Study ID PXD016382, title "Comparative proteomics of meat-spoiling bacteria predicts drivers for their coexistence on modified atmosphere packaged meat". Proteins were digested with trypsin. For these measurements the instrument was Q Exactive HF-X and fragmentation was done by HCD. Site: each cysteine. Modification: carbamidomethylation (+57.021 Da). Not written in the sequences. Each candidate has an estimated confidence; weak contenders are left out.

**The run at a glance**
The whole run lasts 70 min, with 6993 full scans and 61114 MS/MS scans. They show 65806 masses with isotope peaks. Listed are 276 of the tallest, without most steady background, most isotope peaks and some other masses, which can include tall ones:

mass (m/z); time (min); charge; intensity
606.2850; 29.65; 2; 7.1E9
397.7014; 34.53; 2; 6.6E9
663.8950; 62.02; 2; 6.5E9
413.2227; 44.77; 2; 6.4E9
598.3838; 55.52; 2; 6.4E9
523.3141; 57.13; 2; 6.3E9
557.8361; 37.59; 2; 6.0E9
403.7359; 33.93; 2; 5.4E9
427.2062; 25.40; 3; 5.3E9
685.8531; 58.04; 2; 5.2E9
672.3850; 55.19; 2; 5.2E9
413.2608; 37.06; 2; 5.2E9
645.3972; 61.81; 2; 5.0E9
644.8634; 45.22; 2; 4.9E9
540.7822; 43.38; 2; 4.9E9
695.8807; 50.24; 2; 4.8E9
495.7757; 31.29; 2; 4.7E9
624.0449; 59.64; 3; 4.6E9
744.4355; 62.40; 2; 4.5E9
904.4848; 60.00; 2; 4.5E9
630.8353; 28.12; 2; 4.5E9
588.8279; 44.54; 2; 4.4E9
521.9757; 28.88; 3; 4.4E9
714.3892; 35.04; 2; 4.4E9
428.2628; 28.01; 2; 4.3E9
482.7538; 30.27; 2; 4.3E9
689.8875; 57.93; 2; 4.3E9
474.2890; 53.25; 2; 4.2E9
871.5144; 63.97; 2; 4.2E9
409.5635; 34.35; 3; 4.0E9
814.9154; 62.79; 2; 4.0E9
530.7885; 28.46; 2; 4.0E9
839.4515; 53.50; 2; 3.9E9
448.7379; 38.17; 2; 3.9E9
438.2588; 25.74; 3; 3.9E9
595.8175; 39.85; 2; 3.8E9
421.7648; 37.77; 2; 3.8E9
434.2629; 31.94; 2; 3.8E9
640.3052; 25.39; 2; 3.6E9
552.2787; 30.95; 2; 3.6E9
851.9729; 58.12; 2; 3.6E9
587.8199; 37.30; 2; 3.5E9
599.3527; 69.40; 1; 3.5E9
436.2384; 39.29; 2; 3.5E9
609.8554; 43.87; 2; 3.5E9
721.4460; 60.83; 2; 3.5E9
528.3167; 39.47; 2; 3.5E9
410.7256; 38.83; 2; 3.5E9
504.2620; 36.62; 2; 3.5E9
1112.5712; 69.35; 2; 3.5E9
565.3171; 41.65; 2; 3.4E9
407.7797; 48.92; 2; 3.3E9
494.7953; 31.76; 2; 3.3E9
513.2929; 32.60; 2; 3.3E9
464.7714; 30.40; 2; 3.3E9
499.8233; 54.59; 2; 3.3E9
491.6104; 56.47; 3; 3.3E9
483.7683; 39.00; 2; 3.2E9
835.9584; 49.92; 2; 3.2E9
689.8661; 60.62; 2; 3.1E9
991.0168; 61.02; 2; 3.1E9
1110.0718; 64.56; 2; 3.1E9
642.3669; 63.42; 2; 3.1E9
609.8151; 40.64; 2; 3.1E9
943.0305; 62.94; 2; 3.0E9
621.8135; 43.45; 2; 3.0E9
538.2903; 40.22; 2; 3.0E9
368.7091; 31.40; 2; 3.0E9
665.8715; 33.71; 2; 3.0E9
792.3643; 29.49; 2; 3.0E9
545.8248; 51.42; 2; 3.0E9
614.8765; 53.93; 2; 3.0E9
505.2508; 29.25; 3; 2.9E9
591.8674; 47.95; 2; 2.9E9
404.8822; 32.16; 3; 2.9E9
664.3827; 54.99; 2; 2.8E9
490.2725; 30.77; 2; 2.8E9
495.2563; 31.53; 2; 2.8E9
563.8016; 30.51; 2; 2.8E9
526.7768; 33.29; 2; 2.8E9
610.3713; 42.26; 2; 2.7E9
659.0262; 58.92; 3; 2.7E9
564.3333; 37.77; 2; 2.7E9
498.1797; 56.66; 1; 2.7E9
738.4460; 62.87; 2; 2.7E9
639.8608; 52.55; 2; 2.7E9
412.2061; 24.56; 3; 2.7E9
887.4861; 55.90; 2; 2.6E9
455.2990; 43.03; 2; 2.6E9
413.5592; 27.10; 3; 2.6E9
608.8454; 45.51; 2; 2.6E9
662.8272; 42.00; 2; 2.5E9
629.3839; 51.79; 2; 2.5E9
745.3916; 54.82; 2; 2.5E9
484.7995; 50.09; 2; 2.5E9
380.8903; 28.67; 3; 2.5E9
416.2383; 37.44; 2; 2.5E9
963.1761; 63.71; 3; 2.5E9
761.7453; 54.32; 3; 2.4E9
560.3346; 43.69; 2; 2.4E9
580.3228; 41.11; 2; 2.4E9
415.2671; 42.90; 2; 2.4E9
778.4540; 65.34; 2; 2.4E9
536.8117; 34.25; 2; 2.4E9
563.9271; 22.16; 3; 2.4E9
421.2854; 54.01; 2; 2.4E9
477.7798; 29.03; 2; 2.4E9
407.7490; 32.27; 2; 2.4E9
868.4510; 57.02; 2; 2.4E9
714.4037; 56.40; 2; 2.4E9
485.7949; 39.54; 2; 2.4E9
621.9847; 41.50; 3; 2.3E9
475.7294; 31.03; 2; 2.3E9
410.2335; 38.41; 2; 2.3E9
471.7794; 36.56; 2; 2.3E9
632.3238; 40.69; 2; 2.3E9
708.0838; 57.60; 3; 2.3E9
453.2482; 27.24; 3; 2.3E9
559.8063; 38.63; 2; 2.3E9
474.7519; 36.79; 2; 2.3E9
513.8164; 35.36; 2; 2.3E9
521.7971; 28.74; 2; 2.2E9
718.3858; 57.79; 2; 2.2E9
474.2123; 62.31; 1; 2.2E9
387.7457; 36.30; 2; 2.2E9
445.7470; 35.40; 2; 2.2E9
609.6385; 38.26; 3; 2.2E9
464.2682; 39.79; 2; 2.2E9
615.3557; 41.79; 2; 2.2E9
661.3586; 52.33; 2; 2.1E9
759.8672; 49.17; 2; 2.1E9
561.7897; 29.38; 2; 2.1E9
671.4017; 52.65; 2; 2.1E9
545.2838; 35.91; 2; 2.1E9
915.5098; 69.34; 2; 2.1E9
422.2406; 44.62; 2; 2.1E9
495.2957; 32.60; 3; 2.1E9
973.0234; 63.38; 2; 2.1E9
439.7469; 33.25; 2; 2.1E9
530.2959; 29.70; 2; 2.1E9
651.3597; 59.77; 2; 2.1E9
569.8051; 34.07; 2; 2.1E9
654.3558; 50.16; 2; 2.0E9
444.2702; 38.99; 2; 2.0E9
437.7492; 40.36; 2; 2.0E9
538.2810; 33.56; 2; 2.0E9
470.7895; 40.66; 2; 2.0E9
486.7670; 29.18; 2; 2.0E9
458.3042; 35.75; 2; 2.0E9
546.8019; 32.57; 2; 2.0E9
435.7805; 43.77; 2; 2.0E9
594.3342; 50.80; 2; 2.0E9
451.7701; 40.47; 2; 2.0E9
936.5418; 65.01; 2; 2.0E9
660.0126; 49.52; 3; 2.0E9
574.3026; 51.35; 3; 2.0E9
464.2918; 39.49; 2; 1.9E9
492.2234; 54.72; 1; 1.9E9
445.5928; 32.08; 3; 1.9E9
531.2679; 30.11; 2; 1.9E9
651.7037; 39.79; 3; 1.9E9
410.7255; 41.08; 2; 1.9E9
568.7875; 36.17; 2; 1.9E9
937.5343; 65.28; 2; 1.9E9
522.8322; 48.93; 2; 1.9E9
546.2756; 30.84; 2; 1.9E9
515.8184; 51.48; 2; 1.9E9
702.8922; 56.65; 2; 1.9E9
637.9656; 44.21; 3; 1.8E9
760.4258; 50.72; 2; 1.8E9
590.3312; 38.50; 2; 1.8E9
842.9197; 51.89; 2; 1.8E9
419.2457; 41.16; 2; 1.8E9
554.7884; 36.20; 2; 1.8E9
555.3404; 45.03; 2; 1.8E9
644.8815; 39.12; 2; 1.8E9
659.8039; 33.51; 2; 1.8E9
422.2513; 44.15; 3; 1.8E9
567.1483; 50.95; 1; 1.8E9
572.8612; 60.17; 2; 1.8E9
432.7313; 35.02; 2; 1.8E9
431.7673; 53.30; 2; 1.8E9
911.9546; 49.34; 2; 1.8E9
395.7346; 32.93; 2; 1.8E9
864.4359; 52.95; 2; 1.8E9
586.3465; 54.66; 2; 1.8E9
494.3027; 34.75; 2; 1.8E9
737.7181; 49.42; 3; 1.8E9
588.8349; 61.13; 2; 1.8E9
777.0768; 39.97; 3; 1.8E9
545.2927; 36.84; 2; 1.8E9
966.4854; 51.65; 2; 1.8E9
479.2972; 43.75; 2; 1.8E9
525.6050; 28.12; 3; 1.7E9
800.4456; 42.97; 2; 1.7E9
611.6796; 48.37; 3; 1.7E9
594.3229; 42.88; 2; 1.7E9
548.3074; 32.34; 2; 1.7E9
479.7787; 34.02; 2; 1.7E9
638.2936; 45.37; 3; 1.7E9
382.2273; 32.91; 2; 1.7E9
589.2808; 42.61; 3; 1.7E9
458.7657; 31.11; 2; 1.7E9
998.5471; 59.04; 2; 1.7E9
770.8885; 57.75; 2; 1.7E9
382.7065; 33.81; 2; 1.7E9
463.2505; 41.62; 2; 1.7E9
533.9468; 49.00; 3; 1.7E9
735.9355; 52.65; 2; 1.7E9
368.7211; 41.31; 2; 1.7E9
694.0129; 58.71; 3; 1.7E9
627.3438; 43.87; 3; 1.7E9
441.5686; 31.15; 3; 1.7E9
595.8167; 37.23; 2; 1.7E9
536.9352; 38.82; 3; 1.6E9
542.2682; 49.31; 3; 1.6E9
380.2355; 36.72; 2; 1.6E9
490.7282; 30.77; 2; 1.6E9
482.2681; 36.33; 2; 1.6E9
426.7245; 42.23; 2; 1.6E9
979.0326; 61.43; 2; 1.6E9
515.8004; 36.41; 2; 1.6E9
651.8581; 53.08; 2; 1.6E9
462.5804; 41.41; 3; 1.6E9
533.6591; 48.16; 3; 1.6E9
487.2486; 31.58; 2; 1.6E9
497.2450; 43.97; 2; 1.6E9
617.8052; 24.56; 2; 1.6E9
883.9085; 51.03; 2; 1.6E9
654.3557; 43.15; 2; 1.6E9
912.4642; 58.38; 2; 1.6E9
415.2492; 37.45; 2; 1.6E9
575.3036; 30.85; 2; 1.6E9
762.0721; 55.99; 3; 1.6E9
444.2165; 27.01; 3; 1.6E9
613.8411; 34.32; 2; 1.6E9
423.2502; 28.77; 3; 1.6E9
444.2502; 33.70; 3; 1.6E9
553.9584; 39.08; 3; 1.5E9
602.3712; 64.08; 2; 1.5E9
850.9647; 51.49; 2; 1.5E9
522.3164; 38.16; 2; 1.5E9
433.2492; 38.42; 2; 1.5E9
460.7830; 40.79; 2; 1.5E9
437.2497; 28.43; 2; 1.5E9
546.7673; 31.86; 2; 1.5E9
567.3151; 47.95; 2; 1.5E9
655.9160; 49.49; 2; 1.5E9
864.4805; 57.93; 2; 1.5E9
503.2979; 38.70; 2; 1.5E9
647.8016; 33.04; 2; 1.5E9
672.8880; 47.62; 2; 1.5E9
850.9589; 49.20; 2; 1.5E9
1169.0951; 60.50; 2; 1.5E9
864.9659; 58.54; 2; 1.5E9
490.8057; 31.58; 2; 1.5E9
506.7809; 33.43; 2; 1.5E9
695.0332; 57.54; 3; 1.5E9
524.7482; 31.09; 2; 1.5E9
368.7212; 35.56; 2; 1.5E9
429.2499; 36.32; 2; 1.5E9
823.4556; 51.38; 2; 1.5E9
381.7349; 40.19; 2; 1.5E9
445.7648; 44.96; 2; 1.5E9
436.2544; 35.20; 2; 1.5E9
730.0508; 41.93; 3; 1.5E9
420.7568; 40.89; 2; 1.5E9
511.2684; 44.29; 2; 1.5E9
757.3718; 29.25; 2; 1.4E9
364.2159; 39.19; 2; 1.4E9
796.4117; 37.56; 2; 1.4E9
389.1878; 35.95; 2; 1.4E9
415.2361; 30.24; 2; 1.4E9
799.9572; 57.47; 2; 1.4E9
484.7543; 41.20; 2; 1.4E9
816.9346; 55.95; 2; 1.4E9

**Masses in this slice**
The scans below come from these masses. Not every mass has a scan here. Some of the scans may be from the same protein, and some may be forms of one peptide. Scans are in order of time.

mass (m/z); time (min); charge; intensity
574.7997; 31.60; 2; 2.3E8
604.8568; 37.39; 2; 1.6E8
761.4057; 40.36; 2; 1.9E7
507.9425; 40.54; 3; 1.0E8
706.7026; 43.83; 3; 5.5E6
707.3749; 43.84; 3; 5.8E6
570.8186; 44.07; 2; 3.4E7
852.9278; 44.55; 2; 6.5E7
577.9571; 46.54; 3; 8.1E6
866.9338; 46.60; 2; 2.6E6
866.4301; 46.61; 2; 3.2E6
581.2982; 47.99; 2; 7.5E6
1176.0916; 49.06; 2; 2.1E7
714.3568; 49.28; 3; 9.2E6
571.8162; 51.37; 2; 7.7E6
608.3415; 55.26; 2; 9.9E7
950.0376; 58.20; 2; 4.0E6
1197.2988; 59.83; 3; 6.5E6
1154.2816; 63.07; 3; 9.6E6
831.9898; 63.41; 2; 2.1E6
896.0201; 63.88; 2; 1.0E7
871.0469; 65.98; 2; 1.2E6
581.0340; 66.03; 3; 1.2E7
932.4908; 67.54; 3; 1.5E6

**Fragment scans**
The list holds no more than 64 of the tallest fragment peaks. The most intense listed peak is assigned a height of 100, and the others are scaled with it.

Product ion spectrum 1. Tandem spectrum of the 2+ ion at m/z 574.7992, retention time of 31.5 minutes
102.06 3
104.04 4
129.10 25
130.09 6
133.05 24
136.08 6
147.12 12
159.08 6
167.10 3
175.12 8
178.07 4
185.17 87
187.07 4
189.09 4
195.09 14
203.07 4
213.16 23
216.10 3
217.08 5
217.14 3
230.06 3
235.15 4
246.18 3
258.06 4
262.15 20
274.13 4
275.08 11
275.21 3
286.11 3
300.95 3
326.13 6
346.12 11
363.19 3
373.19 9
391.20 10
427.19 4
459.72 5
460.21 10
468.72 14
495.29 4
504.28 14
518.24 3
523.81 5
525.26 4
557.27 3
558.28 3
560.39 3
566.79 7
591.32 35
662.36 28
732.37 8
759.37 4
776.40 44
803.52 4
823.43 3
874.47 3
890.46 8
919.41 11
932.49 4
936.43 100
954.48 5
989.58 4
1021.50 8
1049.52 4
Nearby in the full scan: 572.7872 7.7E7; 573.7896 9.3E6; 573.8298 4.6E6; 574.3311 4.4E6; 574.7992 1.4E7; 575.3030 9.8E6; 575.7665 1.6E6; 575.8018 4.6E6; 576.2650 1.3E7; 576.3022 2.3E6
Proposed sequence: VICNASLESR [near certain, 99%]
Source protein: Multifunctional fusion protein (rph, A0A7Z8G3C2)
Annotated peaks: 175.12 [y1], 262.15 [y2], 391.20 [y3], 504.28 [y4], 591.32 [y5], 662.36 [y6], 776.40 [y7], 936.43 [y8], 468.72 [y8++], 1049.52 [y9], 525.26 [y9++], 213.16 [b2], 373.19 [b3], 558.28 [b5], 759.37 [y7-NH3], 919.41 [y8-NH3], 459.72 [y8-H2O++], 460.21 [y8-NH3++], 185.17 [a2], 159.08 [int. AS], 189.09 [int. ES-CO], 217.08 [int. ES], 274.13 [int. IC], 275.08 [int. CN], 346.12 [int. CNA], 102.06 [Imm-E], 133.05 [Imm-C(cam)]

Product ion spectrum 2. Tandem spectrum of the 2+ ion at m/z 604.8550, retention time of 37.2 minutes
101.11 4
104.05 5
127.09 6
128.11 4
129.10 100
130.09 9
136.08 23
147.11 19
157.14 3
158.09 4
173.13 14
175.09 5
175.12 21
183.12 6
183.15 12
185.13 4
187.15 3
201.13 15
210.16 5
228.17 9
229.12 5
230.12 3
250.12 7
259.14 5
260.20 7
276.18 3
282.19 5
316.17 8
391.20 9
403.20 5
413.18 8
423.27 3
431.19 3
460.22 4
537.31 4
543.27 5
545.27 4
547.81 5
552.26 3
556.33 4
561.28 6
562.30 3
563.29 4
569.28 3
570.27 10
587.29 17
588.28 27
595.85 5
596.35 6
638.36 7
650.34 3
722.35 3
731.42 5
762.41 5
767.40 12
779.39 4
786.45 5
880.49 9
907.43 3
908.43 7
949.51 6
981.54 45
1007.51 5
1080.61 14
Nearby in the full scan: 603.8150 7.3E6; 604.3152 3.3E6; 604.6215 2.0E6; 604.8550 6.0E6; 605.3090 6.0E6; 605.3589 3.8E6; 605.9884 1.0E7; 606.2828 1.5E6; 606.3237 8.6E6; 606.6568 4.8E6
Proposed sequence: KVTIETNYLK [near certain, 99%]
Source protein: Multifunctional fusion protein (rph, A0A7Z8G3C2)
Annotated peaks: 147.11 [y1], 260.20 [y2], 423.27 [y3], 537.31 [y4], 638.36 [y5], 767.40 [y6], 880.49 [y7], 981.54 [y8], 1080.61 [y9], 228.17 [b2], 786.45 [b7], 949.51 [b8], 129.10 [y1-H2O], 130.09 [y1-NH3], 210.16 [b2-H2O], 101.11 [a1], 595.85 [precursor-H2O++], 596.35 [precursor-NH3++], 391.20 [int. NYL], 136.08 [Imm-Y]

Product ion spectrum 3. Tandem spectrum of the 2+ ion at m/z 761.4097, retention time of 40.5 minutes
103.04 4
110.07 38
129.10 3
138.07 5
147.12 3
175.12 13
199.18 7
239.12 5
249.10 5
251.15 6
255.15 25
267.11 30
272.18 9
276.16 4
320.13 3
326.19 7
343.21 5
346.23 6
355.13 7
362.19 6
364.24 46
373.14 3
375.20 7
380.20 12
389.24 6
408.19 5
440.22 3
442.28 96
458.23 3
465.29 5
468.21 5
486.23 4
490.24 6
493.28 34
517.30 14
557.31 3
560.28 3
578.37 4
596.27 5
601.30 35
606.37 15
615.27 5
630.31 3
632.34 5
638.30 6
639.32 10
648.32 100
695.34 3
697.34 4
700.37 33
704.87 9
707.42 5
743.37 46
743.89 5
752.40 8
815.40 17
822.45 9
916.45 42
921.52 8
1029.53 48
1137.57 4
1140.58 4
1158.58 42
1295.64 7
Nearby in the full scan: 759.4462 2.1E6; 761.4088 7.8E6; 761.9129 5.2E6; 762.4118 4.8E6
Proposed sequence: LLHELTDVPEAER [near certain, 99%]
Source protein: Multifunctional fusion protein (rph, A0A7Z8G3C2)
Annotated peaks: 175.12 [y1], 375.20 [y3], 601.30 [y5], 700.37 [y6], 815.40 [y7], 916.45 [y8], 1029.53 [y9], 1158.58 [y10], 1295.64 [y11], 648.32 [y11++], 704.87 [y12++], 364.24 [b3], 493.28 [b4], 606.37 [b5], 707.42 [b6], 822.45 [b7], 921.52 [b8], 1140.58 [y10-H2O], 639.32 [y11-H2O++], 346.23 [b3-H2O], 199.18 [a2], 465.29 [a4], 578.37 [a5], 752.40 [precursor-H2O++], 239.12 [int. HE-CO], 249.10 [int. HE-H2O], 251.15 [int. LH], 267.11 [int. HE], 362.19 [int. LHE-H2O], 380.20 [int. LHE], 110.07 [Imm-H]

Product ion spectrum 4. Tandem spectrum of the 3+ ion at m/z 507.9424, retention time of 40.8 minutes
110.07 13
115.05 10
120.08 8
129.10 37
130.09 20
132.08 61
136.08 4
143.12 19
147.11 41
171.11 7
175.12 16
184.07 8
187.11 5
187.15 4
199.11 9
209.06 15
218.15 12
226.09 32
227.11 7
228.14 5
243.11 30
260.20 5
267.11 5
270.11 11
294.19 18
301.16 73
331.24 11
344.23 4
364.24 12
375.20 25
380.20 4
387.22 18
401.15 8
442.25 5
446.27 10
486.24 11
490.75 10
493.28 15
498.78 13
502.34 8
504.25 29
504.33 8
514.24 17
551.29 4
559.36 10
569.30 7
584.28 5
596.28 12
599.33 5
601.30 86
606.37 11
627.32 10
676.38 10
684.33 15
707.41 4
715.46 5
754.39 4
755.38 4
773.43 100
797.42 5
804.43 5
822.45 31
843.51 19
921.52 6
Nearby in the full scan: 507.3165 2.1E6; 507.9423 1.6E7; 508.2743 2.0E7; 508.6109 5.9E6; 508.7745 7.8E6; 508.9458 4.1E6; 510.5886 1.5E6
Same neutral mass as scan 3, at another charge and at about the same time. Recurring here: that scan's b3, b4, b5, b7, b8, y1, y3 and y5.
Proposed sequence: LLHELTDVPEAER [near certain, 99%]
Source protein: Multifunctional fusion protein (rph, A0A7Z8G3C2)
Annotated peaks: 175.12 [y1], 375.20 [y3], 504.25 [y4], 601.30 [y5], 301.16 [y5++], 364.24 [b3], 493.28 [b4], 606.37 [b5], 822.45 [b7], 921.52 [b8], 486.24 [y4-H2O], 584.28 [y5-NH3], 804.43 [b7-H2O], 380.20 [int. LHE], 110.07 [Imm-H]

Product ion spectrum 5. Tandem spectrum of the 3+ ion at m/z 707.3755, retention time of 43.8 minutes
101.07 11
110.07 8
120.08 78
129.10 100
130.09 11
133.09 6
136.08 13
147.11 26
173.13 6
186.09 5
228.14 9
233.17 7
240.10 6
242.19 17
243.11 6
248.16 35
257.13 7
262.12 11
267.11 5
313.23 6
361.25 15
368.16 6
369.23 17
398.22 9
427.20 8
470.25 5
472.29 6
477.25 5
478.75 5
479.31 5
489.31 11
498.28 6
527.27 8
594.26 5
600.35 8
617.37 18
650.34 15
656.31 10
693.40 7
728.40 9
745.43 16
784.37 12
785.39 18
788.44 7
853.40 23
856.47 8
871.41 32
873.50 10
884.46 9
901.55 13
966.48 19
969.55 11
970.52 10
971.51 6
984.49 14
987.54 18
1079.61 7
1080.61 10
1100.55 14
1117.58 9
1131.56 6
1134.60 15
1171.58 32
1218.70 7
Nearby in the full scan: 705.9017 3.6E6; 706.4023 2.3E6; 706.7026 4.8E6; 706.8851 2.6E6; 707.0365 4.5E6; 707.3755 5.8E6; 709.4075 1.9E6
Proposed sequence: LFHEEQSIFNQQQQITK as its M+2 isotope [near certain, 99%]
Source protein: Transcriptional regulator (CKN69_07425, A0A7Z8G5D8)
Annotated peaks: 147.11 [y1], 248.16 [y2], 361.25 [y3], 489.31 [y4], 617.37 [y5], 745.43 [y6], 987.54 [y8], 1134.60 [y9], 398.22 [b3], 527.27 [b4], 656.31 [b5], 784.37 [b6], 871.41 [b7], 984.49 [b8], 1131.56 [b9], 129.10 [y1-H2O], 130.09 [y1-NH3], 472.29 [y4-NH3], 600.35 [y5-NH3], 728.40 [y6-NH3], 856.47 [y7-NH3], 1117.58 [y9-NH3], 853.40 [b7-H2O], 427.20 [b7-H2O++], 966.48 [b8-H2O], 233.17 [a2], 243.11 [int. NQ], 257.13 [int. QQ], 262.12 [int. FN], 267.11 [int. HE], 101.07 [Imm-Q], 110.07 [Imm-H], 120.08 [Imm-F]

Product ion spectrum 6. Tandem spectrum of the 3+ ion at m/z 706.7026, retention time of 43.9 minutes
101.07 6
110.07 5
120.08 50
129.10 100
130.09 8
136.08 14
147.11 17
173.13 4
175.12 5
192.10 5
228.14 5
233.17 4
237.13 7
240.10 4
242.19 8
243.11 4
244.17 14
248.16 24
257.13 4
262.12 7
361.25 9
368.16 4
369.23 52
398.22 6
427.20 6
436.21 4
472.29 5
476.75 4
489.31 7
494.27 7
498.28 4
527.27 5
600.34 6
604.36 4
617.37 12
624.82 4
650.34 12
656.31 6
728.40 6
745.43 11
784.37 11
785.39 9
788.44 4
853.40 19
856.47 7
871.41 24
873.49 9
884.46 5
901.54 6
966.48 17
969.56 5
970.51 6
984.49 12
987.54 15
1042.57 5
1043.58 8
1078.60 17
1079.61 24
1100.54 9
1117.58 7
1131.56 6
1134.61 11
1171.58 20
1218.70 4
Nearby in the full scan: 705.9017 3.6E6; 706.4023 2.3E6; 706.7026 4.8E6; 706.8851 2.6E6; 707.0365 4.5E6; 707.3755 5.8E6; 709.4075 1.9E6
Proposed sequence: LFHEEQSIFNQQQQITK [near certain, 99%]
Source protein: Transcriptional regulator (CKN69_07425, A0A7Z8G5D8)
Annotated peaks: 147.11 [y1], 248.16 [y2], 361.25 [y3], 489.31 [y4], 617.37 [y5], 745.43 [y6], 873.49 [y7], 987.54 [y8], 494.27 [y8++], 1134.61 [y9], 398.22 [b3], 527.27 [b4], 656.31 [b5], 784.37 [b6], 871.41 [b7], 436.21 [b7++], 984.49 [b8], 1131.56 [b9], 129.10 [y1-H2O], 130.09 [y1-NH3], 472.29 [y4-NH3], 600.34 [y5-NH3], 728.40 [y6-NH3], 856.47 [y7-NH3], 970.51 [y8-NH3], 1117.58 [y9-NH3], 853.40 [b7-H2O], 427.20 [b7-H2O++], 966.48 [b8-H2O], 233.17 [a2], 243.11 [int. NQ], 257.13 [int. QQ], 262.12 [int. FN], 101.07 [Imm-Q], 110.07 [Imm-H], 120.08 [Imm-F]

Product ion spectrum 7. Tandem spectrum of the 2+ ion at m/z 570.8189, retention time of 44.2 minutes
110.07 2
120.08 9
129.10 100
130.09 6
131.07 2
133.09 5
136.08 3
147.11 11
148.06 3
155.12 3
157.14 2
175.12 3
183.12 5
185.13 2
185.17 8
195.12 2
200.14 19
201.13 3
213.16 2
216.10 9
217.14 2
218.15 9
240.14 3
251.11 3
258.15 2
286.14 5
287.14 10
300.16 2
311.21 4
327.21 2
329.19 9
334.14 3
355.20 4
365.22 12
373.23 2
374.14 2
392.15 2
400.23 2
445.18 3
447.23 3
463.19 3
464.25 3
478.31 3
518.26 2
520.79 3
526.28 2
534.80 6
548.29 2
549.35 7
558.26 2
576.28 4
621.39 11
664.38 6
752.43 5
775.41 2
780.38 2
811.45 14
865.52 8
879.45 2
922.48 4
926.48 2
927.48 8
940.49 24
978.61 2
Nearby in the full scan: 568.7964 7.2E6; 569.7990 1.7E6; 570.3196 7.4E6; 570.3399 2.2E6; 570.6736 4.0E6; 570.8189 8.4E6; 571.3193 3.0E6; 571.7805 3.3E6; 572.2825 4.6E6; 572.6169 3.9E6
Proposed sequence: AKEFDALFAK as its M+1 isotope [near certain, 99%]
Source protein: Multifunctional fusion protein (rph, A0A7Z8G3C2)
Annotated peaks: 147.11 [y1], 218.15 [y2], 365.22 [y3], 478.31 [y4], 549.35 [y5], 664.38 [y6], 811.45 [y7], 940.49 [y8], 534.80 [y9++], 200.14 [b2], 329.19 [b3], 775.41 [b7], 922.48 [b8], 129.10 [y1-H2O], 130.09 [y1-NH3], 201.13 [y2-NH3], 526.28 [y9-NH3++], 183.12 [b2-NH3], 287.14 [b5-H2O++], 300.16 [int. DAL], 334.14 [int. FDA], 374.14 [int. EFD-H2O], 392.15 [int. EFD], 447.23 [int. FDAL], 463.19 [int. EFDA], 120.08 [Imm-F]

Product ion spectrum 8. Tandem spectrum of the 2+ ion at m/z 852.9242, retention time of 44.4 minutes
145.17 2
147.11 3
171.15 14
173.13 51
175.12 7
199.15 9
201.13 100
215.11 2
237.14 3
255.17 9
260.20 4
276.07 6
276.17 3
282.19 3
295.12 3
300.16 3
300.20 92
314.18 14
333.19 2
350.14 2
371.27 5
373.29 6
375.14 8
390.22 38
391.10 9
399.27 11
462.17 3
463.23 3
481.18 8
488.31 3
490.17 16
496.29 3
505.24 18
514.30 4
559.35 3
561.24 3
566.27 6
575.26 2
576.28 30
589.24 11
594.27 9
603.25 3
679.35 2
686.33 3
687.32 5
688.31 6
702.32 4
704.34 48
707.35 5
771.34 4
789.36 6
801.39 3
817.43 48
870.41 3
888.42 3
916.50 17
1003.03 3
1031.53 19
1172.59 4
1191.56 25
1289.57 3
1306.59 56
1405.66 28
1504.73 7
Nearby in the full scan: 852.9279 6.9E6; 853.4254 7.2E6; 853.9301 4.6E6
Proposed sequence: SIVVDCDVIQADGGTR [near certain, 99%]
Source protein: Multifunctional fusion protein (rph, A0A7Z8G3C2)
Annotated peaks: 175.12 [y1], 276.17 [y2], 333.19 [y3], 390.22 [y4], 505.24 [y5], 576.28 [y6], 704.34 [y7], 817.43 [y8], 916.50 [y9], 1031.53 [y10], 1191.56 [y11], 1306.59 [y12], 1405.66 [y13], 1504.73 [y14], 201.13 [b2], 300.20 [b3], 399.27 [b4], 514.30 [b5], 789.36 [b7], 888.42 [b8], 686.33 [y7-H2O], 687.32 [y7-NH3], 1289.57 [y12-NH3], 282.19 [b3-H2O], 496.29 [b5-H2O], 771.34 [b7-H2O], 870.41 [b8-H2O], 173.13 [a2], 371.27 [a4], 171.15 [int. VV-CO], 199.15 [int. VV], 215.11 [int. VD], 276.07 [int. DC], 314.18 [int. VVD], 375.14 [int. VDC], 391.10 [int. DCD], 490.17 [int. VDCD]

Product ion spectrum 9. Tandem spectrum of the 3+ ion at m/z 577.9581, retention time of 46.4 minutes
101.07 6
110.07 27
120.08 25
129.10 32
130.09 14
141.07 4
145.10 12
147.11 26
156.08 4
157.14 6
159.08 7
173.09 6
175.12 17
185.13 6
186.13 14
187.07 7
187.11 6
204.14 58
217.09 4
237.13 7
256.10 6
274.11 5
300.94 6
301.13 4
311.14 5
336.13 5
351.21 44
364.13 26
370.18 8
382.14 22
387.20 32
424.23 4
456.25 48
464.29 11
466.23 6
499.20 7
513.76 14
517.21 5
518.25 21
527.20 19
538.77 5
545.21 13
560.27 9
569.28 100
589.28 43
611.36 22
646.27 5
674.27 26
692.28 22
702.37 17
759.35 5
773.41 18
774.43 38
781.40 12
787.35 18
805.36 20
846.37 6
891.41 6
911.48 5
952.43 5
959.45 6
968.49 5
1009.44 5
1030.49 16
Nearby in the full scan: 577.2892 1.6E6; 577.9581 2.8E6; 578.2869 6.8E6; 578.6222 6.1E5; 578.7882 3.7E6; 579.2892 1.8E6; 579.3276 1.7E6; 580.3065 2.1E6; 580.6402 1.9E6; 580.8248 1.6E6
Proposed sequence: TAQFHCTLALAMPDR [near certain, 99%]
Source protein: Multifunctional fusion protein (rph, A0A7Z8G3C2)
Annotated peaks: 175.12 [y1], 387.20 [y3], 518.25 [y4], 589.28 [y5], 702.37 [y6], 773.41 [y7], 173.09 [b2], 846.37 [b7], 959.45 [b8], 1030.49 [b9], 370.18 [y3-NH3], 145.10 [a2], 101.07 [Imm-Q], 110.07 [Imm-H], 120.08 [Imm-F]
Apparently also in the isolation window: EDHYFIFGK [z=2] - 147.11 [y1], 204.14 [y2], 351.21 [y3], 382.14 [b3], 464.29 [y4], 545.21 [b4], 611.36 [y5], 692.28 [b5], 774.43 [y6], 805.36 [b6], 911.48 [y7]

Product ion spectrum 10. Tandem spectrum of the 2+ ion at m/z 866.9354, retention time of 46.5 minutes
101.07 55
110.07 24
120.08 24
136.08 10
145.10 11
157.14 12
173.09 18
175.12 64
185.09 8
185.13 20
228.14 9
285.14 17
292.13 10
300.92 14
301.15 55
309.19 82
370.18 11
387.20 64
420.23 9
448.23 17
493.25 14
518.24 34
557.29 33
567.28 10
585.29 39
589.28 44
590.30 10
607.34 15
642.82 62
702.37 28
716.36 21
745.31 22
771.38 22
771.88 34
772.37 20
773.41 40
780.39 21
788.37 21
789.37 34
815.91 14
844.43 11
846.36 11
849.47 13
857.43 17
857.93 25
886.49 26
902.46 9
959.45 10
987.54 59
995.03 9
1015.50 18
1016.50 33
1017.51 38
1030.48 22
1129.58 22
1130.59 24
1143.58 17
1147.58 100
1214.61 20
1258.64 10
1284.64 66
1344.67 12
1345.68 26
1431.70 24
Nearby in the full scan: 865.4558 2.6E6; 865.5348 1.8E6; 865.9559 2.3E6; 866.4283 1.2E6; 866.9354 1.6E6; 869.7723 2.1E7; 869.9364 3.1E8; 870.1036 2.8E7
Proposed sequence: TAQFHCTLALAMPDR as its M+1 isotope [near certain, 99%]
Source protein: Multifunctional fusion protein (rph, A0A7Z8G3C2)
Annotated peaks: 175.12 [y1], 387.20 [y3], 518.24 [y4], 589.28 [y5], 702.37 [y6], 773.41 [y7], 886.49 [y8], 987.54 [y9], 1147.58 [y10], 1284.64 [y11], 642.82 [y11++], 1431.70 [y12], 716.36 [y12++], 780.39 [y13++], 815.91 [y14++], 173.09 [b2], 301.15 [b3], 448.23 [b4], 585.29 [b5], 745.31 [b6], 846.36 [b7], 959.45 [b8], 1030.48 [b9], 1143.58 [b10], 1214.61 [b11], 370.18 [y3-NH3], 771.38 [y13-H2O++], 771.88 [y13-NH3++], 567.28 [b5-H2O], 145.10 [a2], 420.23 [a4], 557.29 [a5], 857.43 [precursor-H2O++], 857.93 [precursor-NH3++], 157.14 [int. LA-CO], 185.13 [int. LA], 285.14 [int. FH], 101.07 [Imm-Q], 110.07 [Imm-H], 120.08 [Imm-F]

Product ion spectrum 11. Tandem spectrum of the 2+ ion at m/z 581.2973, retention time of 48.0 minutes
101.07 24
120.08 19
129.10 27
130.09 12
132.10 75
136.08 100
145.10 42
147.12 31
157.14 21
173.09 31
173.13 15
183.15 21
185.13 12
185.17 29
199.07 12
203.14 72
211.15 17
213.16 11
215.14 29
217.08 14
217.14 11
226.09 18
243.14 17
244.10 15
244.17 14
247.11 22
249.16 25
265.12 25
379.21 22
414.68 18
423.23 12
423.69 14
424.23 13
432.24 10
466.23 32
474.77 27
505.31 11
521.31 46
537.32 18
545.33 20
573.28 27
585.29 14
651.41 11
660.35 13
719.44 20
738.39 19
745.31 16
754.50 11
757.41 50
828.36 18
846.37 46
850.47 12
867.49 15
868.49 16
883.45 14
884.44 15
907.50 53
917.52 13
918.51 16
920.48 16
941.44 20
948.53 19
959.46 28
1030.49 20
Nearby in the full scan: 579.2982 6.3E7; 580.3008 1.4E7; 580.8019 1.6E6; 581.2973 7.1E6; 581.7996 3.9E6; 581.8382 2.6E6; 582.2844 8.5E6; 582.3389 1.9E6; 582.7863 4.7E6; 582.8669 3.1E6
Against scan 9, the neutral mass is about 570.27 Da lighter. Recurring here: that scan's b2, b7, b8 and b9. Moved by the same mass: that scan's y7 to 203.14 (y2 here).
Proposed sequence: TAQFHCTLAL [near certain, 99%]
Source protein: Multifunctional fusion protein (rph, A0A7Z8G3C2)
Annotated peaks: 132.10 [y1], 203.14 [y2], 173.09 [b2], 585.29 [b5], 745.31 [b6], 846.37 [b7], 423.69 [b7++], 959.46 [b8], 1030.49 [b9], 185.13 [y2-H2O], 828.36 [b7-H2O], 414.68 [b7-H2O++], 941.44 [b8-H2O], 145.10 [a2], 101.07 [Imm-Q], 120.08 [Imm-F]

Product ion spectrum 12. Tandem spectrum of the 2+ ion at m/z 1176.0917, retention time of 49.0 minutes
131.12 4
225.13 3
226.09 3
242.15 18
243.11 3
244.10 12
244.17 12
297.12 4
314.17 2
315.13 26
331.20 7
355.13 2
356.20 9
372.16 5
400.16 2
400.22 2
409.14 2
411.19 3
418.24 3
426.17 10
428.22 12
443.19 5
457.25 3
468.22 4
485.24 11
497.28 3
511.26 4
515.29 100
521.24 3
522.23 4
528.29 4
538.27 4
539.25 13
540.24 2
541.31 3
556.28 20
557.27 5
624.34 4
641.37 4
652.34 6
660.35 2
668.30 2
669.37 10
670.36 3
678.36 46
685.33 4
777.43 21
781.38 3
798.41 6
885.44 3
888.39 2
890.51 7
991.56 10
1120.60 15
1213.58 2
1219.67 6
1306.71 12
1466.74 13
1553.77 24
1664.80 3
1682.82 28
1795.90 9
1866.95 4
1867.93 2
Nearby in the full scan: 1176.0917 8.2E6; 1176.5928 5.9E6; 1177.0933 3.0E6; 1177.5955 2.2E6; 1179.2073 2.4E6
Proposed sequence: LQNEAIESCSVETIVYPSSPK [near certain, 99%]
Source protein: Multifunctional fusion protein (rph, A0A7Z8G3C2)
Annotated peaks: 244.17 [y2], 331.20 [y3], 418.24 [y4], 515.29 [y5], 678.36 [y6], 777.43 [y7], 890.51 [y8], 991.56 [y9], 1120.60 [y10], 1219.67 [y11], 1306.71 [y12], 1466.74 [y13], 1553.77 [y14], 1682.82 [y15], 1795.90 [y16], 1866.95 [y17], 242.15 [b2], 356.20 [b3], 485.24 [b4], 556.28 [b5], 669.37 [b6], 798.41 [b7], 885.44 [b8], 314.17 [y3-NH3], 497.28 [y5-H2O], 660.35 [y6-H2O], 1664.80 [y15-H2O], 225.13 [b2-NH3], 468.22 [b4-NH3], 538.27 [b5-H2O], 539.25 [b5-NH3], 652.34 [b6-NH3], 781.38 [b7-NH3], 457.25 [a4], 528.29 [a5], 641.37 [a6], 226.09 [int. NE-H2O], 243.11 [int. QN], 244.10 [int. NE], 297.12 [int. NEA-H2O], 315.13 [int. NEA], 372.16 [int. QNE], 428.22 [int. NEAI], 443.19 [int. QNEA]

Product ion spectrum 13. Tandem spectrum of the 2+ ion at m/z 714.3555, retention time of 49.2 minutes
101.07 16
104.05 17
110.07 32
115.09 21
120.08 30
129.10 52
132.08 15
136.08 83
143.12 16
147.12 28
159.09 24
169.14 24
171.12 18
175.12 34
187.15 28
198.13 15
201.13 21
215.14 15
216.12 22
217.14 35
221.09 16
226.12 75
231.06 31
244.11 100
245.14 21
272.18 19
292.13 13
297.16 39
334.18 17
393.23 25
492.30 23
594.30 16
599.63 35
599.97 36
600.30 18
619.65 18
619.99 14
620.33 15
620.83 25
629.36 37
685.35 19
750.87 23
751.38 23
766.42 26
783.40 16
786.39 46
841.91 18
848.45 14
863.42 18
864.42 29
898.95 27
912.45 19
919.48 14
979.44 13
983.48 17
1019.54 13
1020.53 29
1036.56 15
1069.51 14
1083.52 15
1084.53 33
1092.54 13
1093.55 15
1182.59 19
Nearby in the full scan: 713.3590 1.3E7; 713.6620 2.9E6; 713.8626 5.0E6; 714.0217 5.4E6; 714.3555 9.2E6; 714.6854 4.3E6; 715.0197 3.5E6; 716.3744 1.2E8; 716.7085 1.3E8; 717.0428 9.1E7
Proposed sequence: not identified

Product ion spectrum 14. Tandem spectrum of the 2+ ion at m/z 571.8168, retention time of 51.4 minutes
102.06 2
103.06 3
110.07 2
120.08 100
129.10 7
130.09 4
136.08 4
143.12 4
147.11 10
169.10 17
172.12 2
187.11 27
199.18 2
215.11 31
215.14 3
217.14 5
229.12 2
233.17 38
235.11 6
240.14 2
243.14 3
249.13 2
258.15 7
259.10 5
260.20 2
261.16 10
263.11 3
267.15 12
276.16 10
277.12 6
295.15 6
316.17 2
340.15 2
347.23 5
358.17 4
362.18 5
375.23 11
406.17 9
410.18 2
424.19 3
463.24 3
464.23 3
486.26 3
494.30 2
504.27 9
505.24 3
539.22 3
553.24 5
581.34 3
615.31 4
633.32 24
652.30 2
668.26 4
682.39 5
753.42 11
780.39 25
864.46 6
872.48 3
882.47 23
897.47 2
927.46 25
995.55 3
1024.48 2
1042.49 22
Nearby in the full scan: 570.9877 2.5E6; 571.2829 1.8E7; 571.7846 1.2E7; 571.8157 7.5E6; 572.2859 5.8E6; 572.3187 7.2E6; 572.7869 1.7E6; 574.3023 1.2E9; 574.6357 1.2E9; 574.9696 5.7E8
Proposed sequence: FLEATSFSLK [near certain, 99%]
Source protein: Transcriptional regulator (CKN69_07425, A0A7Z8G5D8)
Annotated peaks: 147.11 [y1], 260.20 [y2], 347.23 [y3], 494.30 [y4], 581.34 [y5], 682.39 [y6], 753.42 [y7], 882.47 [y8], 995.55 [y9], 261.16 [b2], 129.10 [y1-H2O], 130.09 [y1-NH3], 864.46 [y8-H2O], 233.17 [a2], 102.06 [Imm-E], 120.08 [Imm-F]
Apparently also in the isolation window: VDFFEEVEK [z=2] - 215.11 [b2], 276.16 [y2], 362.18 [b3], 375.23 [y3], 504.27 [y4], 633.32 [y5], 780.39 [y6], 927.46 [y7], 1042.49 [y8]

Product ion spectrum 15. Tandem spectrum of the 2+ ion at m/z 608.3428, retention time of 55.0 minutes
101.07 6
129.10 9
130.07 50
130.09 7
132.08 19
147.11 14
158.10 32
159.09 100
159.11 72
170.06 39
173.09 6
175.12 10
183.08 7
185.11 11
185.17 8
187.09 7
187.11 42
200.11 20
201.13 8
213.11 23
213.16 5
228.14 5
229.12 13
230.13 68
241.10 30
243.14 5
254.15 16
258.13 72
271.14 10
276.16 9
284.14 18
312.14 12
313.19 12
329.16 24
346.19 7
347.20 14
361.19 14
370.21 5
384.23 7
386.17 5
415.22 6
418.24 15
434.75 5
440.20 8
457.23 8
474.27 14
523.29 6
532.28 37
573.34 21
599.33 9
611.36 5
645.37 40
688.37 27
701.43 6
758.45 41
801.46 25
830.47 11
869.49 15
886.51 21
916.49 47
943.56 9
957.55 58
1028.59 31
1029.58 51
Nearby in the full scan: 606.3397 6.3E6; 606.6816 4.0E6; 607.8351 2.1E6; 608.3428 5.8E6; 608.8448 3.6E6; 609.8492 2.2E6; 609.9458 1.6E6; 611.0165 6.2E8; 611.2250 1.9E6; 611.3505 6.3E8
Proposed sequence: SVIDLDVLGER [near certain, 99%]
Source protein: Multifunctional fusion protein (rph, A0A7Z8G3C2)
Annotated peaks: 175.12 [y1], 361.19 [y3], 474.27 [y4], 573.34 [y5], 688.37 [y6], 801.46 [y7], 916.49 [y8], 1029.58 [y9], 187.11 [b2], 415.22 [b4], 159.11 [a2]

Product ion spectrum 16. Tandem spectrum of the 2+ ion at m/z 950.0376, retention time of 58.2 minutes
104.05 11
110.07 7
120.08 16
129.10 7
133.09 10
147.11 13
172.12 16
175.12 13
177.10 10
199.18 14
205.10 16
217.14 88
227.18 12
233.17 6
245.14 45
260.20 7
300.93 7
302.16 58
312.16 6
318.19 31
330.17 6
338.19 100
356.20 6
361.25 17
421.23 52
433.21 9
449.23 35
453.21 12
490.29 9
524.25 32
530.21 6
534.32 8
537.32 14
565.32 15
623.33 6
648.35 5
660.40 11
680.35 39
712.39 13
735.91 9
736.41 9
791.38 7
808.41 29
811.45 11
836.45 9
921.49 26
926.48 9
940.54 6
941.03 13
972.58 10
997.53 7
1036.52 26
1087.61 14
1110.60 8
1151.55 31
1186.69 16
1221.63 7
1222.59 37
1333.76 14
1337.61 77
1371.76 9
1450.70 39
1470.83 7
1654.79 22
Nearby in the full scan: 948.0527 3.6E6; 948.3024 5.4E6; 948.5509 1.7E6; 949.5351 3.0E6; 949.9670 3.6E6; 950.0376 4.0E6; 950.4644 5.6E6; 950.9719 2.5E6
Proposed sequence: ILSNHFVDALQGLETLK as its M+1 isotope [very likely, 90%]
Source protein: Thiol reductant ABC exporter subunit CydD (cydD, A0A2R7ZYA6)
Annotated peaks: 147.11 [y1], 260.20 [y2], 361.25 [y3], 490.29 [y4], 660.40 [y6], 972.58 [y9], 1087.61 [y10], 1186.69 [y11], 1333.76 [y12], 1470.83 [y13], 735.91 [y13++], 836.45 [y15++], 227.18 [b2], 565.32 [b5], 712.39 [b6], 811.45 [b7], 926.48 [b8], 997.53 [b9], 1110.60 [b10], 648.35 [b12++], 129.10 [y1-H2O], 1221.63 [b11-NH3], 199.18 [a2], 537.32 [a5], 940.54 [precursor-H2O++], 941.03 [precursor-NH3++], 433.21 [int. FVDA], 110.07 [Imm-H], 120.08 [Imm-F], 736.41 [y13++ isotope]
Apparently also in the isolation window: MIGFIDADDIQGVADYR [z=2] - 175.12 [y1], 245.14 [b2], 302.16 [b3], 338.19 [y2], 449.23 [b4], 453.21 [y3], 524.25 [y4], 623.33 [y5], 680.35 [y6], 808.41 [y7], 921.49 [y8], 1036.52 [y9], 1151.55 [y10], 1222.59 [y11], 1337.61 [y12], 1450.70 [y13], 1654.79 [y15]

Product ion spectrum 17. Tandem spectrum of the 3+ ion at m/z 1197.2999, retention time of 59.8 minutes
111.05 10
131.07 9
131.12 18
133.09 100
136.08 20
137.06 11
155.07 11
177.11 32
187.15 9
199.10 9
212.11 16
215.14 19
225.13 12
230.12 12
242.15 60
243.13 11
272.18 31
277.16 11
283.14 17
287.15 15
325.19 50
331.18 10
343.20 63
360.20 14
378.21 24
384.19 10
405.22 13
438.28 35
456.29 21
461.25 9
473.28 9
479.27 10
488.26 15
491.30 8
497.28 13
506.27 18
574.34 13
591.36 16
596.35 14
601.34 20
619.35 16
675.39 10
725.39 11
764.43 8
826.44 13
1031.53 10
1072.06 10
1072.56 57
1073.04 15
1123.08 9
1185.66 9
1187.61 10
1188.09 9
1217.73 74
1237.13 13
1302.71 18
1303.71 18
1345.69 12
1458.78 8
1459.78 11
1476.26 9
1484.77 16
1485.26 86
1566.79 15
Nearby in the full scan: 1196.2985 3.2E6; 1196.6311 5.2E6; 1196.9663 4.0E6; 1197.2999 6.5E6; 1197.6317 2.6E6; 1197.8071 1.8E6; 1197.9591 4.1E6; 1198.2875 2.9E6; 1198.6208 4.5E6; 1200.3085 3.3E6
Proposed sequence: LQTLYPNATLVETPSN(deam)ESGILCLPYHTQWIK as its M+2 isotope [likely, 70%]; LQTLYPN(deam)ATLVETPSNESGILCLPYHTQWIK as its M+2 isotope [long shot, 10%]; LQTLYPNATLVETPSNESGILCLPYHTQWIK as its M+3 isotope [long shot, 10%]
Source protein: Transcriptional regulator (CKN69_07425, A0A7Z8G5D8)
Annotated peaks (first sequence): 574.34 [y4], 675.39 [y5], 1072.56 [y8], 1185.66 [y9], 1345.69 [y10], 1458.78 [y11], 1123.08 [y19++], 1237.13 [y21++], 1485.26 [y26++], 1566.79 [y27++], 242.15 [b2], 343.20 [b3], 456.29 [b4], 619.35 [b5], 1476.26 [y26-H2O++], 225.13 [b2-NH3], 325.19 [b3-H2O], 438.28 [b4-H2O], 601.34 [b5-H2O], 591.36 [a5], 187.15 [int. TL-CO], 212.11 [int. PN], 215.14 [int. TL], 230.12 [int. QT], 277.16 [int. LY], 283.14 [int. PNA], 360.20 [int. TLY-H2O], 378.21 [int. TLY], 384.19 [int. PNAT], 488.26 [int. LYPN], 497.28 [int. PNATL], 506.27 [int. QTLY], 596.35 [int. PNATLV], 136.08 [Imm-Y], 1459.78 [y11 isotope]

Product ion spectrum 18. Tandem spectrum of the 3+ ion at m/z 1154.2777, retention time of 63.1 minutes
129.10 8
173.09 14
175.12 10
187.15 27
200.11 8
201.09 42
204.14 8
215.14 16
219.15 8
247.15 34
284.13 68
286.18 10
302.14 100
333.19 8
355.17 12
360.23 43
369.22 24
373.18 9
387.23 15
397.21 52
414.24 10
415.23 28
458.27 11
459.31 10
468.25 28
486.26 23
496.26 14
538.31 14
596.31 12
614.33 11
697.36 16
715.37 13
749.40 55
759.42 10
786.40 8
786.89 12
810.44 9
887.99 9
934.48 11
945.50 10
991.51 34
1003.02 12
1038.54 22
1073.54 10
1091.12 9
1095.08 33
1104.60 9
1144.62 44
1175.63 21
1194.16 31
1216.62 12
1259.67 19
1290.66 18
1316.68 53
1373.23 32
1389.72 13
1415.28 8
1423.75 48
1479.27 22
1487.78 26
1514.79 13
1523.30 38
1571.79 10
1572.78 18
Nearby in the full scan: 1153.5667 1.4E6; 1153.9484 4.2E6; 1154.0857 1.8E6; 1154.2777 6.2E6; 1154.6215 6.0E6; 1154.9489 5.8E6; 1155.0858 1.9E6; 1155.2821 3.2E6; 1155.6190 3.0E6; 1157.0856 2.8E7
Proposed sequence: AETIAQTLNMVVLADDSGLKVDALGGQPGVYSAR as its M+1 isotope [near certain, 99%]
Source protein: Multifunctional fusion protein (rph, A0A7Z8G3C2)
Annotated peaks: 175.12 [y1], 333.19 [y3], 496.26 [y4], 749.40 [y7], 934.48 [y9], 991.51 [y10], 1104.60 [y11], 1175.63 [y12], 1290.66 [y13], 1389.72 [y14], 759.42 [y15++], 887.99 [y18++], 945.50 [y19++], 1003.02 [y20++], 1038.54 [y21++], 1095.08 [y22++], 1144.62 [y23++], 1194.16 [y24++], 1259.67 [y25++], 1316.68 [y26++], 1373.23 [y27++], 1423.75 [y28++], 1487.78 [y29++], 1523.30 [y30++], 201.09 [b2], 302.14 [b3], 415.23 [b4], 486.26 [b5], 614.33 [b6], 715.37 [b7], 1073.54 [b10], 1479.27 [y29-NH3++], 1514.79 [y30-NH3++], 284.13 [b3-H2O], 397.21 [b4-H2O], 468.25 [b5-H2O], 596.31 [b6-H2O], 697.36 [b7-H2O], 810.44 [b8-H2O], 173.09 [a2], 387.23 [a4], 458.27 [a5], 187.15 [int. TI-CO], 200.11 [int. AQ], 215.14 [int. TI], 286.18 [int. TIA], 373.18 [int. DSGL], 414.24 [int. TIAQ]

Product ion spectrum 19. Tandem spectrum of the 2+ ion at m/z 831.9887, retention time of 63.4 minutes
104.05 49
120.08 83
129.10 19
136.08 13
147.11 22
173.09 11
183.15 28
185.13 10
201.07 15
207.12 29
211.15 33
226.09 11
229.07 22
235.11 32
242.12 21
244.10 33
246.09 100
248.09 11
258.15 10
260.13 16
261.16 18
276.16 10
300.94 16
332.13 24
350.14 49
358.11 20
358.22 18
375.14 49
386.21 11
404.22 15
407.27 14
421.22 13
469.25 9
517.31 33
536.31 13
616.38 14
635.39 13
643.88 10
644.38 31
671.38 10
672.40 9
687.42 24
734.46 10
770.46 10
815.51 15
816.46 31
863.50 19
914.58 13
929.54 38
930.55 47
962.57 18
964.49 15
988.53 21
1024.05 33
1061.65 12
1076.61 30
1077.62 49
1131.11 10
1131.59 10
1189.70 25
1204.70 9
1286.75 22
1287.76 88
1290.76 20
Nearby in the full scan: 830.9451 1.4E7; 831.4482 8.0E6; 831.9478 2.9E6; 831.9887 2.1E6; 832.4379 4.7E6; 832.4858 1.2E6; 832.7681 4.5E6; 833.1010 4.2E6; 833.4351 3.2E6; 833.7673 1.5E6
Proposed sequence: TASITGAFVALSIAVNK [near certain, 99%]
Source protein: Multifunctional fusion protein (rph, A0A7Z8G3C2)
Annotated peaks: 147.11 [y1], 261.16 [y2], 815.51 [y8], 914.58 [y9], 1061.65 [y10], 1189.70 [y12], 1290.76 [y13], 173.09 [b2], 260.13 [b3], 129.10 [y1-H2O], 242.12 [b3-H2O], 120.08 [Imm-F]
Apparently also in the isolation window: MNEPLFLEAVLQEK [z=2] - 246.09 [b2], 276.16 [y2], 375.14 [b3], 404.22 [y3], 517.31 [y4], 616.38 [y5], 816.46 [y7], 929.54 [y8], 1076.61 [y9], 1286.75 [y11]

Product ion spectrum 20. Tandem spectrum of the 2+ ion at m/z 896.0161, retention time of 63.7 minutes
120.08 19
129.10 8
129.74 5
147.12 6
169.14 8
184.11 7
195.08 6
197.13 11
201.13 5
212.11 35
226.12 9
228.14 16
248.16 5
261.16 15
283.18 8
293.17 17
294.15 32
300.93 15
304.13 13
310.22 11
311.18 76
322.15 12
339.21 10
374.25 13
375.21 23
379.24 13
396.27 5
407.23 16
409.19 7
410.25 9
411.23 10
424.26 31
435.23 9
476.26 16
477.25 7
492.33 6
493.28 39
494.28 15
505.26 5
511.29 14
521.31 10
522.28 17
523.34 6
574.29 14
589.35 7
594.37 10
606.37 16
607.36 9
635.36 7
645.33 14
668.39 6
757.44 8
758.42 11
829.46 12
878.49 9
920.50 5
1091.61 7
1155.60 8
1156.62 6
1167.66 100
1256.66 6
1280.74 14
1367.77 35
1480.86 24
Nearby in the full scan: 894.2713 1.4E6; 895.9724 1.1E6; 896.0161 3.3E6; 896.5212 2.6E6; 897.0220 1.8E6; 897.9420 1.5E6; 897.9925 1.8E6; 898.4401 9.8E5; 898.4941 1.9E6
Proposed sequence: NPVLSLPQIALAYYTK [near certain, 99%]
Source protein: Transcriptional regulator (CKN69_07425, A0A7Z8G5D8)
Annotated peaks: 147.12 [y1], 248.16 [y2], 411.23 [y3], 574.29 [y4], 645.33 [y5], 758.42 [y6], 829.46 [y7], 1167.66 [y10], 1280.74 [y11], 1367.77 [y12], 1480.86 [y13], 212.11 [b2], 311.18 [b3], 424.26 [b4], 511.29 [b5], 129.10 [y1-H2O], 195.08 [b2-NH3], 293.17 [b3-H2O], 294.15 [b3-NH3], 407.23 [b4-NH3], 493.28 [b5-H2O], 606.37 [b6-H2O], 184.11 [a2], 283.18 [a3], 396.27 [a4], 169.14 [int. PV-CO], 197.13 [int. PV], 201.13 [int. LS], 226.12 [int. PQ], 310.22 [int. PVL], 339.21 [int. LPQ], 410.25 [int. PQIA], 594.37 [int. PQIALA]

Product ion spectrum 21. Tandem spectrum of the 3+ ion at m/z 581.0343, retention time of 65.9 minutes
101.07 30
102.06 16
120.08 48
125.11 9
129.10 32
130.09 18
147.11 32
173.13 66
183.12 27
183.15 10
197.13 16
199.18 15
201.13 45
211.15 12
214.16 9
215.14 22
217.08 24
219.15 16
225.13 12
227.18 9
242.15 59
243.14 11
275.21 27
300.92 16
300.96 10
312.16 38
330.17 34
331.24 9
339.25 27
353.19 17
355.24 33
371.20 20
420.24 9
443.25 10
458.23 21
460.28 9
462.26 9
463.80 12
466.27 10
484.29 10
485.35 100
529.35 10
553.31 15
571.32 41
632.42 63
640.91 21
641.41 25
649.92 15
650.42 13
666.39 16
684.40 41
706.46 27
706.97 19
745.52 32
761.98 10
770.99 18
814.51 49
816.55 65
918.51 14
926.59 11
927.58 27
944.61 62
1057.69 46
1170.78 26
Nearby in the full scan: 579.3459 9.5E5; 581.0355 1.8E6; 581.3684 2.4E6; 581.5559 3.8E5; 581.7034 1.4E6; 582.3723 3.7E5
Proposed sequence: LSEIQLLQALFPIKK [near certain, 99%]
Source protein: Transcriptional regulator (CKN69_07425, A0A7Z8G5D8)
Annotated peaks: 147.11 [y1], 275.21 [y2], 485.35 [y4], 632.42 [y5], 745.52 [y6], 816.55 [y7], 944.61 [y8], 1057.69 [y9], 529.35 [y9++], 1170.78 [y10], 649.92 [y11++], 706.46 [y12++], 770.99 [y13++], 814.51 [y14++], 201.13 [b2], 330.17 [b3], 443.25 [b4], 571.32 [b5], 684.40 [b6], 129.10 [y1-H2O], 130.09 [y1-NH3], 927.58 [y8-NH3], 641.41 [y11-NH3++], 761.98 [y13-H2O++], 183.12 [b2-H2O], 312.16 [b3-H2O], 553.31 [b5-H2O], 666.39 [b6-H2O], 173.13 [a2], 183.15 [int. PI-CO], 199.18 [int. LL-CO], 211.15 [int. PI], 215.14 [int. EI-CO], 217.08 [int. SE], 225.13 [int. EI-H2O], 227.18 [int. LL], 242.15 [int. IQ], 243.14 [int. EI], 339.25 [int. PIK], 353.19 [int. EIQ-H2O], 355.24 [int. IQL], 371.20 [int. EIQ], 458.23 [int. SEIQ], 484.29 [int. EIQL], 101.07 [Imm-Q], 102.06 [Imm-E], 120.08 [Imm-F]

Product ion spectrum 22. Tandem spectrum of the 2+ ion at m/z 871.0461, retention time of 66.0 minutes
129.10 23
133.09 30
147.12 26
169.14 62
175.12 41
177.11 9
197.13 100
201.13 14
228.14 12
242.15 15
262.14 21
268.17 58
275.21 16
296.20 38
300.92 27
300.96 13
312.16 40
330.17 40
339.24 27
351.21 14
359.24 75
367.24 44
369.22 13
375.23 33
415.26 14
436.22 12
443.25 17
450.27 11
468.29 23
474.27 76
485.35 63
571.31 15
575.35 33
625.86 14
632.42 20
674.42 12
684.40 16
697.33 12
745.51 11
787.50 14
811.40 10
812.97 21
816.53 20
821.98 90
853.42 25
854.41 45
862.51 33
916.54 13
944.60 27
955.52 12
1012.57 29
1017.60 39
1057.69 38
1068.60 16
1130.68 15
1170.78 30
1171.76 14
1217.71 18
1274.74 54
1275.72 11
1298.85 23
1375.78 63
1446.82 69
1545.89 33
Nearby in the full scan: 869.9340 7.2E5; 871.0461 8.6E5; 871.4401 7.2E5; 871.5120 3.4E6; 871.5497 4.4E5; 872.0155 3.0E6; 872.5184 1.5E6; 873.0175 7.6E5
The same neutral mass as scan 21, at another charge and at about the same time. Recurring here: scan 21's y2, y4, y5, y6, y7, y8, y9 and y10.
Proposed sequence: LSEIQLLQALFPIKK [near certain, 99%]
Source protein: Transcriptional regulator (CKN69_07425, A0A7Z8G5D8)
Annotated peaks: 147.12 [y1], 275.21 [y2], 485.35 [y4], 632.42 [y5], 745.51 [y6], 816.53 [y7], 944.60 [y8], 1057.69 [y9], 1170.78 [y10], 1298.85 [y11], 201.13 [b2], 330.17 [b3], 443.25 [b4], 571.31 [b5], 684.40 [b6], 129.10 [y1-H2O], 312.16 [b3-H2O], 415.26 [a4], 339.24 [int. PIK]
Apparently also in the isolation window: VPVATGSLTELVTVLDK [z=2] - 197.13 [b2], 262.14 [y2], 296.20 [b3], 367.24 [b4], 375.23 [y3], 468.29 [b5], 575.35 [y5], 674.42 [y6], 787.50 [y7], 916.54 [y8], 955.52 [b10], 1017.60 [y9], 1068.60 [b11], 1130.68 [y10], 1217.71 [y11], 1274.74 [y12], 1375.78 [y13], 1446.82 [y14], 1545.89 [y15]

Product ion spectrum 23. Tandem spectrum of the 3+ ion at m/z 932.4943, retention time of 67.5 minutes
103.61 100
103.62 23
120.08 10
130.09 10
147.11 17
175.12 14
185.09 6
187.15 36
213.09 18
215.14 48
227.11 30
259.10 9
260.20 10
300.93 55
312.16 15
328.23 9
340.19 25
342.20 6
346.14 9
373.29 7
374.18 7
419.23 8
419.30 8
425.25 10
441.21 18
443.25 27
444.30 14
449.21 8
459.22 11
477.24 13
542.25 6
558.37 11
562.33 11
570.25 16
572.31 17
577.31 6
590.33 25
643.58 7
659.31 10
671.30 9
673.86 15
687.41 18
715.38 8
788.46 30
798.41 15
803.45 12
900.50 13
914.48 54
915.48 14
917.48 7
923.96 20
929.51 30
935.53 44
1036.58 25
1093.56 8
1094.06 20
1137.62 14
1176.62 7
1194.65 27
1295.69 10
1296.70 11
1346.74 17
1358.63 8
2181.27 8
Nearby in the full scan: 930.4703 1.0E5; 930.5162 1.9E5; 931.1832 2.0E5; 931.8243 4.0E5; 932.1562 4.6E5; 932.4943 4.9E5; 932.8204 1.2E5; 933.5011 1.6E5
Proposed sequence: TLLDFPEIPDVEETGTTFTENALLK as its M+2 isotope [near certain, 99%]
Source protein: Multifunctional fusion protein (rph, A0A7Z8G3C2)
Annotated peaks: 147.11 [y1], 260.20 [y2], 373.29 [y3], 187.15 [y3++], 558.37 [y5], 687.41 [y6], 788.46 [y7], 935.53 [y8], 1036.58 [y9], 1137.62 [y10], 1194.65 [y11], 1295.69 [y12], 215.14 [b2], 328.23 [b3], 443.25 [b4], 590.33 [b5], 929.51 [b8], 130.09 [y1-NH3], 1176.62 [y11-H2O], 923.96 [y17-H2O++], 1093.56 [y20-H2O++], 1094.06 [y20-NH3++], 425.25 [b4-H2O], 572.31 [b5-H2O], 798.41 [b7-H2O], 562.33 [a5], 185.09 [int. PD-CO], 213.09 [int. PD], 227.11 [int. PE], 259.10 [int. EE], 312.16 [int. PDV], 340.19 [int. PEI], 342.20 [int. LLD], 374.18 [int. FPE], 570.25 [int. PDVEE], 671.30 [int. PDVEET], 120.08 [Imm-F], 1296.70 [y12 isotope]

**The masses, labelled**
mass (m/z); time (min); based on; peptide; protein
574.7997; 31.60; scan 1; VICNASLESR; rph
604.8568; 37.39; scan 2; KVTIETNYLK; rph
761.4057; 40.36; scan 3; LLHELTDVPEAER; rph
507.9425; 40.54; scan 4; LLHELTDVPEAER; rph
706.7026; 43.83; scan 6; LFHEEQSIFNQQQQITK; Transcriptional regulator (A0A7Z8G5D8)
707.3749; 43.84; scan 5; LFHEEQSIFNQQQQITK as its M+2 isotope; Transcriptional regulator (A0A7Z8G5D8)
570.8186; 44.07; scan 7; AKEFDALFAK as its M+1 isotope; rph
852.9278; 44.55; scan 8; SIVVDCDVIQADGGTR; rph
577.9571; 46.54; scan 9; TAQFHCTLALAMPDR; rph
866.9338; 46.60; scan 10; TAQFHCTLALAMPDR as its M+1 isotope; rph
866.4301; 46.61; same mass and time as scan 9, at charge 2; TAQFHCTLALAMPDR; rph
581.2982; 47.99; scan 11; TAQFHCTLAL; rph
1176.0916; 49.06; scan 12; LQNEAIESCSVETIVYPSSPK; rph
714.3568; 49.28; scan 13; unlabelled; -
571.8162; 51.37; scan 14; FLEATSFSLK; Transcriptional regulator (A0A7Z8G5D8)
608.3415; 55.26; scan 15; SVIDLDVLGER; rph
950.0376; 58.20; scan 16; ILSNHFVDALQGLETLK as its M+1 isotope; cydD
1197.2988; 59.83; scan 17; LQTLYPNATLVETPSN(deam)ESGILCLPYHTQWIK as its M+2 isotope (uncertain); Transcriptional regulator (A0A7Z8G5D8)
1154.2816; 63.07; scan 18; AETIAQTLNMVVLADDSGLKVDALGGQPGVYSAR as its M+1 isotope; rph
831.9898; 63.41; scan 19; TASITGAFVALSIAVNK; rph
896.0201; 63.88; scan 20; NPVLSLPQIALAYYTK; Transcriptional regulator (A0A7Z8G5D8)
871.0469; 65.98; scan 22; LSEIQLLQALFPIKK; Transcriptional regulator (A0A7Z8G5D8)
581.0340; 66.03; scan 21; LSEIQLLQALFPIKK; Transcriptional regulator (A0A7Z8G5D8)
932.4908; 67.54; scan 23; TLLDFPEIPDVEETGTTFTENALLK as its M+2 isotope; rph

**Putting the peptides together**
- Scans 1, 2, 3, 4, 7, 8, 9, 10, 11, 12, 15, 18, 19 and 23: 12 peptides of Multifunctional fusion protein (rph, A0A7Z8G3C2). These scans cover residues 13-22, 37-46, 100-143, 232-252, 265-274, 281-339 and 354-381 of its 450 residues.
- Scans 5, 6, 14, 17, 20, 21 and 22: 5 peptides of Transcriptional regulator (CKN69_07425, A0A7Z8G5D8). These scans cover residues 6-36, 44-58, 176-208 and 265-274 of its 288 residues.